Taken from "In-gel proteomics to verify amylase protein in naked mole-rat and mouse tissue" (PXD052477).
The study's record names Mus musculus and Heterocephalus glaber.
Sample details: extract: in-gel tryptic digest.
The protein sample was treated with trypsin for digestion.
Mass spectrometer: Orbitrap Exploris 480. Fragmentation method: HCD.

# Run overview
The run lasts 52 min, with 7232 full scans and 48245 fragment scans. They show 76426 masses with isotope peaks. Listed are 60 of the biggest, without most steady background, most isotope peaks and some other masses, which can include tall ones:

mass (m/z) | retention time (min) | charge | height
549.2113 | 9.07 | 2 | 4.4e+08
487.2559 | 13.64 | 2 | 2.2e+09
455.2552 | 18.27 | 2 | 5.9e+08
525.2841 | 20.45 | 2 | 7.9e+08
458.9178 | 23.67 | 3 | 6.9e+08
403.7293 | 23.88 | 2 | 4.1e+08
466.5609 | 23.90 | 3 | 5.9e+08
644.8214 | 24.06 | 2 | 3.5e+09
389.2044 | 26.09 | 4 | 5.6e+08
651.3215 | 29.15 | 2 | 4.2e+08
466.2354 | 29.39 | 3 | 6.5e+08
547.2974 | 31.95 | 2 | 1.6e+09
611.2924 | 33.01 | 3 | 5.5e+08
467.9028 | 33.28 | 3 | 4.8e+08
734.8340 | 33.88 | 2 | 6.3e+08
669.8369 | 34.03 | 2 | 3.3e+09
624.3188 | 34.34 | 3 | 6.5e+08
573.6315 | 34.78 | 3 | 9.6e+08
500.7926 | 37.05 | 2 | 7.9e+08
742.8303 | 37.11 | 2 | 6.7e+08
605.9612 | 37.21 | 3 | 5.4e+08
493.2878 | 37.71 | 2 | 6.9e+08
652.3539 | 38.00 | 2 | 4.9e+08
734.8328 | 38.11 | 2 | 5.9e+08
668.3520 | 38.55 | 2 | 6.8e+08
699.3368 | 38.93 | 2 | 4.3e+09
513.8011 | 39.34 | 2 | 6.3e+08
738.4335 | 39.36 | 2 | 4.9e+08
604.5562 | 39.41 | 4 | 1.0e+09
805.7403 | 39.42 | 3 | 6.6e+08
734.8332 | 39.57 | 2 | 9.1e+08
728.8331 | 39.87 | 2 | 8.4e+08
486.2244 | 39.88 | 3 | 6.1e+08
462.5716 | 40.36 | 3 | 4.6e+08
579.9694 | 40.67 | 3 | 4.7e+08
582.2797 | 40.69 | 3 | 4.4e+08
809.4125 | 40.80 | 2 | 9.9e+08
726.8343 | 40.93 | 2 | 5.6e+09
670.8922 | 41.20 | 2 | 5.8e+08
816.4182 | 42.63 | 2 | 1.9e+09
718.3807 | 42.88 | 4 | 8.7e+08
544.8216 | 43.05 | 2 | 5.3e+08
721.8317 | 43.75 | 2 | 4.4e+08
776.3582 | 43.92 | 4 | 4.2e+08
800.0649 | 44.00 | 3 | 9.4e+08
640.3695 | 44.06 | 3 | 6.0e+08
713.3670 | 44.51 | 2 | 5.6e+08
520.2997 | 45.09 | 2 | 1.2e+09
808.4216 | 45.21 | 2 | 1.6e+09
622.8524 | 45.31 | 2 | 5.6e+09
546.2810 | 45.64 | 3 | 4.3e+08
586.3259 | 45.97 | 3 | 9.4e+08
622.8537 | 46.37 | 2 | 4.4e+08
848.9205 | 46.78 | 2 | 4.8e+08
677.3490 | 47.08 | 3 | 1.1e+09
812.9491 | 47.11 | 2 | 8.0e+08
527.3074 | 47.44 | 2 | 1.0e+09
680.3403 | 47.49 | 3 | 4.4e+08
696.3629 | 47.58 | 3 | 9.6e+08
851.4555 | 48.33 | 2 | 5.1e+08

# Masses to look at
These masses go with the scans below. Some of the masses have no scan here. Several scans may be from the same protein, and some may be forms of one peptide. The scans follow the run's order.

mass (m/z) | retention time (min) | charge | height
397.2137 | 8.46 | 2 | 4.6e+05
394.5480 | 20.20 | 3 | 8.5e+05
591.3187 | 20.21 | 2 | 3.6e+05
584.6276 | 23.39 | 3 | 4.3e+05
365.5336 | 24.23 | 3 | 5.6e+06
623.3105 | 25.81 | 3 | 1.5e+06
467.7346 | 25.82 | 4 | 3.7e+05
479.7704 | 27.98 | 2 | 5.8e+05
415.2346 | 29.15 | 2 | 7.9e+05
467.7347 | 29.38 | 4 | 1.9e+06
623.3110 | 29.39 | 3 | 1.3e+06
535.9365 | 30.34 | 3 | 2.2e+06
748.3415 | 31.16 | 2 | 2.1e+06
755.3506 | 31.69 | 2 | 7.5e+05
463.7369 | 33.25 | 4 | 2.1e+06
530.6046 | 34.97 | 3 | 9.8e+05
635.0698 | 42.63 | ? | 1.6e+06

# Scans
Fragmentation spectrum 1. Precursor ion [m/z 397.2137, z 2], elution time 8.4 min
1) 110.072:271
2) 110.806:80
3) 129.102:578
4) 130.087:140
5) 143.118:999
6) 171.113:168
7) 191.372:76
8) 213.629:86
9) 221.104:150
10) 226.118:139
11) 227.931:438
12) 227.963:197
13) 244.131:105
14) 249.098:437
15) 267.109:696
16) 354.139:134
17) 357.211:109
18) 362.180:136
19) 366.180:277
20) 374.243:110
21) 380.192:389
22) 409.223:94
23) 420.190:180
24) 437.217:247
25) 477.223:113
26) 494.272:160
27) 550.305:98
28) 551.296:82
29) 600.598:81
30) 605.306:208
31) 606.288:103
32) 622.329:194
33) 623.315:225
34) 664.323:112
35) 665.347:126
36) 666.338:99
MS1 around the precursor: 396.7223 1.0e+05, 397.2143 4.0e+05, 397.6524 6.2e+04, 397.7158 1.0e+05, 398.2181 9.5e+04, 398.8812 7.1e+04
Candidate sequences:
- AVEHIN[Ammonia-loss]K, 75%
- anything else, 25%
Protein: Alpha-enolase (Eno1, P17182, Mus musculus) (or a close relative), if the peptide is right
Matched peaks: 110.072 imm. H, 129.102 y(1)-H2O, 130.087 y(1)-NH3, 143.118 a(2), 171.113 b(2), 226.118 y(2)-H2O, 244.131 y(2), 357.211 y(3), 362.180 int. EHI-H2O, 366.180 int. VEH, 380.192 int. EHI, 409.223 a(4), 437.217 b(4), 494.272 y(4), 550.305 b(5), 605.306 y(5)-H2O, 606.288 y(5)-NH3, 623.315 y(5)

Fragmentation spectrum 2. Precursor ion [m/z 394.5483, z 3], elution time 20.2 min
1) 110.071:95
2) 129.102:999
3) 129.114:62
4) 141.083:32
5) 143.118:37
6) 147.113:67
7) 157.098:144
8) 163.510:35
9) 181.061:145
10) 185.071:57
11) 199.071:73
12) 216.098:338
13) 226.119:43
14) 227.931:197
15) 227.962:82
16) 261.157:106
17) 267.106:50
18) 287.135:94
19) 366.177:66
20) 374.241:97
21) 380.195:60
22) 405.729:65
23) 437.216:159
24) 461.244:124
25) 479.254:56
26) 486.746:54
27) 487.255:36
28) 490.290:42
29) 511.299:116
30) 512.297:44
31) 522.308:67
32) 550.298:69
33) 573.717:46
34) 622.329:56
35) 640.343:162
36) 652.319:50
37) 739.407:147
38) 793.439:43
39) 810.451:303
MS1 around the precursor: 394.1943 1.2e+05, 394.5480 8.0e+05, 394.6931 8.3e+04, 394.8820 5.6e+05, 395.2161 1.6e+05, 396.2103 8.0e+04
Candidate sequences:
- GVSQAVEHINK, 99%
Protein: Alpha-enolase (Eno1, P17182, Mus musculus)
Matched peaks: 110.071 imm. H, 129.102 a(2), 147.113 y(1), 157.098 b(2), 216.098 int. SQ, 226.119 b(3)-H2O, 261.157 y(2), 287.135 int. SQA, 366.177 int. VEH, 374.241 y(3), 380.195 int. EHI, 405.729 y(7)++, 437.216 int. AVEH, 461.244 b(9)++, 511.299 y(4), 622.329 y(5)-H2O, 640.343 y(5), 739.407 y(6), 810.451 y(7)

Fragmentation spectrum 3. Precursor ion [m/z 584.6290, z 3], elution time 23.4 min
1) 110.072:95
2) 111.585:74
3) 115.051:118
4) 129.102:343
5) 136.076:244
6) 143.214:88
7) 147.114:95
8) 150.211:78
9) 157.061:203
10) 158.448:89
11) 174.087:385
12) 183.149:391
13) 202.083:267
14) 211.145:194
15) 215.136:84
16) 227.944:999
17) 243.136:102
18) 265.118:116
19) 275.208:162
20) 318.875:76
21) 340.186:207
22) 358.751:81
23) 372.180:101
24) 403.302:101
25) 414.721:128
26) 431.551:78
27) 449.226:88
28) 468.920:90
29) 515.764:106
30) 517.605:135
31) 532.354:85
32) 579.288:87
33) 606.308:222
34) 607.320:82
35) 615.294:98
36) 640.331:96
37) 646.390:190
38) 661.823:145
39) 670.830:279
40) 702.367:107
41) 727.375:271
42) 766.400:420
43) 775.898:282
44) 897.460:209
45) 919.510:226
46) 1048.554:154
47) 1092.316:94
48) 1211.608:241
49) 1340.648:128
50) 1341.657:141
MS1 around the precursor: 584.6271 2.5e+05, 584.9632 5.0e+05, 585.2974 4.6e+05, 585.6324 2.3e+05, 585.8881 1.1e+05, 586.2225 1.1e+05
Candidate sequences:
- NSPIEYEC[Carbamidomethyl]INEKKK, 99%
Protein: Copine-3 (CPNE3, A0A0N8ESJ3, Heterocephalus glaber)
Matched peaks: 129.102 y(1)-H2O, 136.076 imm. Y, 147.114 y(1), 174.087 a(2), 183.149 int. PI-CO, 202.083 b(2), 211.145 int. PI, 243.136 int. IE, 275.208 y(2), 340.186 int. PIE, 403.302 y(3), 515.764 y(8)-H2O++, 517.605 y(12)+++, 532.354 y(4), 606.308 y(9)++, 646.390 y(5), 661.823 y(10)-H2O++, 670.830 y(10)++, 727.375 y(11)++, 775.898 y(12)++, 919.510 y(7), 1048.554 y(8), 1211.608 y(9), 1340.648 y(10), 1341.657 y(10) iso1

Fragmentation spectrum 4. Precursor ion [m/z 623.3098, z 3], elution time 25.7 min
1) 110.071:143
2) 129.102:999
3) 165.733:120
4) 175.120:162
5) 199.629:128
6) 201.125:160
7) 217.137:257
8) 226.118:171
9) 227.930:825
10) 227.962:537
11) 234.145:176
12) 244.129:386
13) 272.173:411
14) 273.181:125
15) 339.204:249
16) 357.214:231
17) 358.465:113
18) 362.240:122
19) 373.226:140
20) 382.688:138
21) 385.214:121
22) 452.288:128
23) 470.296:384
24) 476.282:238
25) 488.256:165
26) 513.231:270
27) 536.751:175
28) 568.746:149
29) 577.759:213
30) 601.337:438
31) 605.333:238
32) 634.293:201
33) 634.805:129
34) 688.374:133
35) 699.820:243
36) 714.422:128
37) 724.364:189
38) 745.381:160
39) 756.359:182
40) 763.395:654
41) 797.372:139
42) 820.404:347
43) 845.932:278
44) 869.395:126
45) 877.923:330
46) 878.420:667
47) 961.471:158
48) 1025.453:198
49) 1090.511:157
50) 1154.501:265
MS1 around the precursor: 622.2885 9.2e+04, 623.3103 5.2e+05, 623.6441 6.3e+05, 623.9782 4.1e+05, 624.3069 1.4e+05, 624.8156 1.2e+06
Candidate sequences:
- IDKLMIEM[Oxidation]DGTENKSK, 99%
Protein: Alpha-enolase (Eno1, P17182, Mus musculus)
Matched peaks: 129.102 y(1)-H2O, 201.125 a(2), 234.145 y(2), 244.129 int. DK, 339.204 b(3)-H2O, 357.214 b(3), 362.240 y(3), 373.226 int. KLM, 452.288 b(4)-H2O, 470.296 b(4), 476.282 y(4), 488.256 int. DKLM, 513.231 y(9)++, 568.746 y(10)-H2O++, 577.759 y(10)++, 601.337 b(5), 605.333 y(5), 634.293 y(11)++, 699.820 y(12)++, 714.422 b(6), 724.364 y(13)-CH4SO++, 745.381 y(7)-H2O, 756.359 y(13)++, 763.395 y(7), 820.404 y(14)++, 869.395 y(15)-NH3++, 877.923 y(15)++, 878.420 y(8), 1025.453 y(9), 1154.501 y(10)

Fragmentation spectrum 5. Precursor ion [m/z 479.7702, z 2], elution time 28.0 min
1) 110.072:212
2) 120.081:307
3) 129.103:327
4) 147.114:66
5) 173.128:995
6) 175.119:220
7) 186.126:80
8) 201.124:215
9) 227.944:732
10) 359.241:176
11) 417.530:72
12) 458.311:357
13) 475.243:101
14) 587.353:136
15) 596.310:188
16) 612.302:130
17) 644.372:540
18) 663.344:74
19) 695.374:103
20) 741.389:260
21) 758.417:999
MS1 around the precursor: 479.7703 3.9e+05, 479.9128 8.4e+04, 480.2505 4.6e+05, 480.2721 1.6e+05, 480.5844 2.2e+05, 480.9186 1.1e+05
Candidate sequences:
- SLNGEVAIR, 99%
Protein: Copine-3 (CPNE3, A0A0N8ESJ3, Heterocephalus glaber)
Matched peaks: 173.128 a(2), 175.119 y(1), 201.124 b(2), 359.241 y(3), 458.311 y(4), 587.353 y(5), 644.372 y(6), 741.389 y(7)-NH3, 758.417 y(7)

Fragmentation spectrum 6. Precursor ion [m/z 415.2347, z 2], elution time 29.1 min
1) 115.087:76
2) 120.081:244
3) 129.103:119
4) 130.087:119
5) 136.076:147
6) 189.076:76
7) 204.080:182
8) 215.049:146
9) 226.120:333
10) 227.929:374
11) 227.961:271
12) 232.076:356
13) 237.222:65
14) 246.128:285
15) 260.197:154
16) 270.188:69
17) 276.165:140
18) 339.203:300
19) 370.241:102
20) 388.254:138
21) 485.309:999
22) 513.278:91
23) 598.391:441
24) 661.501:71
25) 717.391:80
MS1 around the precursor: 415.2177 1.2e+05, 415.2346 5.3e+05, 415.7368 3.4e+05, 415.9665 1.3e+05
Candidate sequences:
- AC[Carbamidomethyl]LPQIK, 95%
Protein: Copine-3 (CPNE3, A0A0N8ESJ3, Heterocephalus glaber)
Matched peaks: 129.103 y(1)-H2O, 130.087 y(1)-NH3, 204.080 a(2), 226.120 int. PQ, 232.076 b(2), 260.197 y(2), 339.203 int. LPQ, 370.241 y(3)-H2O, 388.254 y(3), 485.309 y(4), 598.391 y(5)

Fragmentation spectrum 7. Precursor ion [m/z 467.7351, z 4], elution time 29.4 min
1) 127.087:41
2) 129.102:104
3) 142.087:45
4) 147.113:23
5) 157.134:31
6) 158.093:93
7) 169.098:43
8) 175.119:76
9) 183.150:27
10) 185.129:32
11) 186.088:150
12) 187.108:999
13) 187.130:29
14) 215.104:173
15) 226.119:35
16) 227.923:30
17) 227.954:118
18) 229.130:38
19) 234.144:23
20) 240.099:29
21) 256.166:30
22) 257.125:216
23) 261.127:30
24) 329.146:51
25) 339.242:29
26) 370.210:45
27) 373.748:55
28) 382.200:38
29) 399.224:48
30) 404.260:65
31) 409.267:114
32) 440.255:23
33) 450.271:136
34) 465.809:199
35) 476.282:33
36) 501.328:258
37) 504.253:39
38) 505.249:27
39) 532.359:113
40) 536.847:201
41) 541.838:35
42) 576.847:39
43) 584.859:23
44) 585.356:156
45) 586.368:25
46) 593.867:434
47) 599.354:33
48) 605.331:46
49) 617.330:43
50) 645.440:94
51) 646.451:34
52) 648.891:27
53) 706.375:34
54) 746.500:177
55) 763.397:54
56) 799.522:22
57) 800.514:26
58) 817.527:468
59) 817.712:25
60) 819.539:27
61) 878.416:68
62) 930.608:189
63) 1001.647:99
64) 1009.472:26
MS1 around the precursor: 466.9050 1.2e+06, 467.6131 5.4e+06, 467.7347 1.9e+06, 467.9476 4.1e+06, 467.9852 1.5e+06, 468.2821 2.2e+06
Same neutral mass as scan 4, in a different charge state, but 4 min later. A modification may sit on another residue here, which would move the fragments between the two sites. Recurring here: that scan's y(2), y(4), y(5), y(7) and y(8).
Candidate sequences:
- IDKLM[Oxidation]IEMDGTENKSK, 90%
Protein: Alpha-enolase (Eno1, P17182, Mus musculus)
Matched peaks: 129.102 y(1)-H2O, 147.113 y(1), 234.144 y(2), 382.200 y(7)++, 476.282 y(4), 605.331 y(5), 617.330 b(5), 706.375 y(6), 763.397 y(7), 878.416 y(8), 1009.472 y(9)

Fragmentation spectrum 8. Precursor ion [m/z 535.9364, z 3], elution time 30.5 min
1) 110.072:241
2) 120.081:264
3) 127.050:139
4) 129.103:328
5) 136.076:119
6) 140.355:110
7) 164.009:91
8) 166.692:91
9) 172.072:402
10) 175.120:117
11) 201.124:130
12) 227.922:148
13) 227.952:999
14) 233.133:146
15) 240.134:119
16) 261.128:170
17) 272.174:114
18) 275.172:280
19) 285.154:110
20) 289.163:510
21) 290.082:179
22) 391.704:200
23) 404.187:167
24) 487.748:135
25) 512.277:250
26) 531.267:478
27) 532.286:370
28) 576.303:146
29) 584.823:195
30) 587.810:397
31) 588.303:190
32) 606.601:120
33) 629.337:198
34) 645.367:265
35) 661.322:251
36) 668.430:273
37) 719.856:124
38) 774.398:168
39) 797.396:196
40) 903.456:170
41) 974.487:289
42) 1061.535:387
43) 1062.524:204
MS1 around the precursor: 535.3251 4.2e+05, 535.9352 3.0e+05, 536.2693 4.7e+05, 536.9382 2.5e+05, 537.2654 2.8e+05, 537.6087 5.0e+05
Candidate sequences:
- GNIM[Oxidation]ISAEEIKDNR, 99%
Protein: Copine-3 (CPNE3, A0A0N8ESJ3, Heterocephalus glaber)
Matched peaks: 172.072 b(2), 175.120 y(1), 201.124 int. IS, 233.133 int. IM[Oxidation]-CO, 261.128 int. IM[Oxidation], 285.154 b(3), 289.163 y(2), 404.187 y(3), 487.748 y(8)++, 531.267 y(9)++, 532.286 y(4), 587.810 y(10)++, 645.367 y(5), 661.322 y(11)++, 774.398 y(6), 903.456 y(7), 974.487 y(8), 1061.535 y(9)

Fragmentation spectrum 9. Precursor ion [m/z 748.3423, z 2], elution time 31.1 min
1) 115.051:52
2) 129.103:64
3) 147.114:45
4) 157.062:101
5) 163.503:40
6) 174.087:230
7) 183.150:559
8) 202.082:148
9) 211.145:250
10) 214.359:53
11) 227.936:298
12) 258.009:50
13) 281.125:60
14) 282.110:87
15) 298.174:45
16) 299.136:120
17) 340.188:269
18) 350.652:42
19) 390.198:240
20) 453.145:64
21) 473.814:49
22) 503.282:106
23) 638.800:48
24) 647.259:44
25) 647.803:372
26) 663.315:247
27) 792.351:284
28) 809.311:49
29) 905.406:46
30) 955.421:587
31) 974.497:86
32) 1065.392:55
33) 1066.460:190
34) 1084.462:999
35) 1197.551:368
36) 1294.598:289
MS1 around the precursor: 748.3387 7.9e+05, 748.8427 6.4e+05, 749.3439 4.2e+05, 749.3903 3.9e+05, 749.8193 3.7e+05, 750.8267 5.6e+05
Compared with scan 3, the neutral mass is about 256.20 Da lighter. Recurring here: scan 3's b(2) and y(1). Moved by the same mass: scan 3's y(5) to 390.198 (y(3) here), y(7) to 663.315 (y(5) here), y(8) to 792.351 (y(6) here), y(9) to 955.421 (y(7) here), y(10) to 1084.462 (y(8) here).
Candidate sequences:
- NSPIEYEC[Carbamidomethyl]INEK, 99%
Protein: Copine-3 (CPNE3, A0A0N8ESJ3, Heterocephalus glaber)
Matched peaks: 129.103 y(1)-H2O, 147.114 y(1), 174.087 a(2), 183.150 int. PI-CO, 202.082 b(2), 211.145 int. PI, 281.125 b(3)-H2O, 282.110 b(3)-NH3, 299.136 b(3), 340.188 int. PIE, 390.198 y(3), 453.145 int. YEC[Carbamidomethyl], 503.282 y(4), 638.800 y(10)-H2O++, 647.803 y(10)++, 663.315 y(5), 792.351 y(6), 955.421 y(7), 1066.460 y(8)-H2O, 1084.462 y(8), 1197.551 y(9), 1294.598 y(10)

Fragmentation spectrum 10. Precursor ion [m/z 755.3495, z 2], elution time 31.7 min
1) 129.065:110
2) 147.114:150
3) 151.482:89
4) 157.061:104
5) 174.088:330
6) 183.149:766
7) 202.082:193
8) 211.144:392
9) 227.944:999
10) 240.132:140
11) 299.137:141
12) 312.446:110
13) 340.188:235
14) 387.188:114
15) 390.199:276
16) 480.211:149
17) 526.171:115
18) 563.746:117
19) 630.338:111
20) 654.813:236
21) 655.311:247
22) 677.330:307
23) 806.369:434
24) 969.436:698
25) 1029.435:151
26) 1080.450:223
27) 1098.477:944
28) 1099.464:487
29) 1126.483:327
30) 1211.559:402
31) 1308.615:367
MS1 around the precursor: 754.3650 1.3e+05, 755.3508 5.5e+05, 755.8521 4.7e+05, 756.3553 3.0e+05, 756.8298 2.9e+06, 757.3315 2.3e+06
Compared with scan 9, this peptide measures about 14.01 Da heavier. Shared peaks include scan 9's b(2), b(3), y(1) and y(3). Shifted by that mass: scan 9's y(5) to 677.330, y(6) to 806.369, y(7) to 969.436, y(8) to 1098.477, y(9) to 1211.559.
Candidate sequences:
- NSPIEYEC[Propionamide]INEK, 75%
- anything else, 25%
Protein: Copine-3 (CPNE3, A0A0N8ESJ3, Heterocephalus glaber), if the peptide is right
Matched peaks: 147.114 y(1), 174.088 a(2), 183.149 int. PI-CO, 202.082 b(2), 211.144 int. PI, 299.137 b(3), 340.188 int. PIE, 390.199 y(3), 654.813 y(10)++, 655.311 y(10)++ iso1, 677.330 y(5), 806.369 y(6), 969.436 y(7), 1080.450 y(8)-H2O, 1098.477 y(8), 1211.559 y(9), 1308.615 y(10)

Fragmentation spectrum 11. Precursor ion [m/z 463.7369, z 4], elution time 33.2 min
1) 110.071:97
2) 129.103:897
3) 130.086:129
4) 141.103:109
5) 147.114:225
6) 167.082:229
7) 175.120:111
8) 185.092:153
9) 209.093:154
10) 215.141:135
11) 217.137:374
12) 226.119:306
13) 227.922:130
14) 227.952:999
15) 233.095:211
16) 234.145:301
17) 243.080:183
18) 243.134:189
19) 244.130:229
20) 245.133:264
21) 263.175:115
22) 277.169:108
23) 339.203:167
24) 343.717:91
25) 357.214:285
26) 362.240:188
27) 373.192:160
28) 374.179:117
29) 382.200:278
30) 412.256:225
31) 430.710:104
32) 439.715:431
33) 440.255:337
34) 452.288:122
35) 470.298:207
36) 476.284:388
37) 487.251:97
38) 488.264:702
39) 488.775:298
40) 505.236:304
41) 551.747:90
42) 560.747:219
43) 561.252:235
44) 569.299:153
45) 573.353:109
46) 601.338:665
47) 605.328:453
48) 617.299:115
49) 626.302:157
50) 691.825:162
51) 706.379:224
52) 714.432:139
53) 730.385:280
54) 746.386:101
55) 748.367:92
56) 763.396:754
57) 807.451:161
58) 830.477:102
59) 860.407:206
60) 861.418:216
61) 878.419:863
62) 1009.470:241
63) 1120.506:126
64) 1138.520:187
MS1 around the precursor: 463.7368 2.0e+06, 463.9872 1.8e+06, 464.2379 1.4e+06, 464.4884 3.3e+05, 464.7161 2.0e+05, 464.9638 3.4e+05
Compared with scan 4, this peptide measures about 15.99 Da lighter. Shared peaks include that scan's b(5), b(6), y(2), y(3), y(4), y(5), y(7) and y(8). Moved by the same mass, divided by the ion's charge: that scan's y(9) to 1009.470, y(9)++ to 505.236, y(10) to 1138.520, y(11)++ to 626.302, y(12)++ to 691.825.
Candidate sequences:
- IDKLMIEMDGTENKSK, 99%
Protein: Alpha-enolase (Eno1, P17182, Mus musculus)
Matched peaks: 129.103 y(1)-H2O, 130.086 y(1)-NH3, 147.114 y(1), 215.141 int. IE-CO, 217.137 int. LM-CO, 234.145 y(2), 243.134 int. IE, 244.130 int. DK, 245.133 int. LM, 339.203 b(3)-H2O, 357.214 b(3), 362.240 y(3), 373.192 y(7)-H2O++, 382.200 y(7)++, 430.710 y(8)-H2O++, 439.715 y(8)++, 452.288 b(4)-H2O, 470.298 b(4), 476.284 y(4), 505.236 y(9)++, 560.747 y(10)-H2O++, 561.252 y(10)-NH3++, 601.338 b(5), 605.328 y(5), 617.299 y(11)-H2O++, 626.302 y(11)++, 691.825 y(12)++, 706.379 y(6), 714.432 b(6), 748.367 y(13)++, 763.396 y(7), 860.407 y(8)-H2O, 861.418 y(15)-NH3++, 878.419 y(8), 1009.470 y(9), 1120.506 y(10)-H2O, 1138.520 y(10)

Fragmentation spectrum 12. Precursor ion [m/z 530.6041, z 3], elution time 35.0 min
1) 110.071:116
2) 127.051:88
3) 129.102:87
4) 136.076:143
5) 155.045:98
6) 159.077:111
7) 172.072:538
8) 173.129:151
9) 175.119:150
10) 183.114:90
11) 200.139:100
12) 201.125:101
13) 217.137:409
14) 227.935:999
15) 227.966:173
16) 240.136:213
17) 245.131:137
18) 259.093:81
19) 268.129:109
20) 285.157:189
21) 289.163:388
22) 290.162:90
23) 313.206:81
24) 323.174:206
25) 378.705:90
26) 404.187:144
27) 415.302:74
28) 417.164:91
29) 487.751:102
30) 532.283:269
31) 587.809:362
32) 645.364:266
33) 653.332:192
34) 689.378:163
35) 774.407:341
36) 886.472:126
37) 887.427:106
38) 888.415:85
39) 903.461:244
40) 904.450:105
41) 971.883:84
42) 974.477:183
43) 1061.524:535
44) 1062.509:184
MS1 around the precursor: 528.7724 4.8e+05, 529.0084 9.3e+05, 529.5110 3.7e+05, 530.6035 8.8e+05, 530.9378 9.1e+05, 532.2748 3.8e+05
Compared with scan 8, the neutral mass is about 16.00 Da lighter. Shared peaks include that scan's y(4), y(5), y(6), y(7), y(8), y(8)++, y(9) and y(10)++. Shifted by that mass, divided by the ion's charge: that scan's y(11)++ to 653.332.
Candidate sequences:
- GNIMISAEEIKDNR, 99%
Protein: Copine-3 (CPNE3, A0A0N8ESJ3, Heterocephalus glaber)
Matched peaks: 155.045 b(2)-NH3, 159.077 int. SA, 172.072 b(2), 173.129 int. IS-CO, 175.119 y(1), 183.114 int. IS-H2O, 201.125 int. IS, 217.137 int. IM-CO, 245.131 int. IM, 259.093 int. EE, 268.129 b(3)-NH3, 285.157 b(3), 289.163 y(2), 378.705 y(6)-H2O++, 404.187 y(3), 417.164 int. SAEE, 487.751 y(8)++, 532.283 y(4), 587.809 y(10)++, 645.364 y(5), 653.332 y(11)++, 774.407 y(6), 903.461 y(7), 974.477 y(8), 1061.524 y(9)

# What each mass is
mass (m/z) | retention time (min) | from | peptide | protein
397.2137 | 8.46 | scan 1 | AVEHIN[Ammonia-loss]K (uncertain) | Eno1 (or a close relative), if the peptide is right
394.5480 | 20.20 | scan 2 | GVSQAVEHINK | Eno1
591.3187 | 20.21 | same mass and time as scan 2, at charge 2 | GVSQAVEHINK | Eno1
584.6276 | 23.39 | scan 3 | NSPIEYEC[Carbamidomethyl]INEKKK | CPNE3
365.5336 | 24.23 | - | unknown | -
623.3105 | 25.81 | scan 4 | IDKLMIEM[Oxidation]DGTENKSK | Eno1
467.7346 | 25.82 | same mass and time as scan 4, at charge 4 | IDKLMIEM[Oxidation]DGTENKSK | Eno1
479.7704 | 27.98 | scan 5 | SLNGEVAIR | CPNE3
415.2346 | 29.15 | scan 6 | AC[Carbamidomethyl]LPQIK | CPNE3
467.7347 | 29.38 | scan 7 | IDKLM[Oxidation]IEMDGTENKSK | Eno1
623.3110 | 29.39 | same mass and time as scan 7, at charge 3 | IDKLM[Oxidation]IEMDGTENKSK | Eno1
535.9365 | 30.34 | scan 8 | GNIM[Oxidation]ISAEEIKDNR | CPNE3
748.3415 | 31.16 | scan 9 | NSPIEYEC[Carbamidomethyl]INEK | CPNE3
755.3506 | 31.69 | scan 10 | NSPIEYEC[Propionamide]INEK (uncertain) | CPNE3, if the peptide is right
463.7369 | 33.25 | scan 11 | IDKLMIEMDGTENKSK | Eno1
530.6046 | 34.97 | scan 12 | GNIMISAEEIKDNR | CPNE3
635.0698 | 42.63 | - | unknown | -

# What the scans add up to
- Scans 2, 4, 7 and 11: 2 peptides of Alpha-enolase (Eno1, P17182, Mus musculus). These scans cover residues 61-71 and 90-105 of its 434 residues. Scan 1 may belong here too.
- Scans 3, 5, 6, 8, 9 and 12: 5 peptides of Copine-3 (CPNE3, A0A0N8ESJ3, Heterocephalus glaber). These scans cover residues 126-139, 242-255, 384-390 and 476-484 of its 533 residues. Scan 10 may belong here too.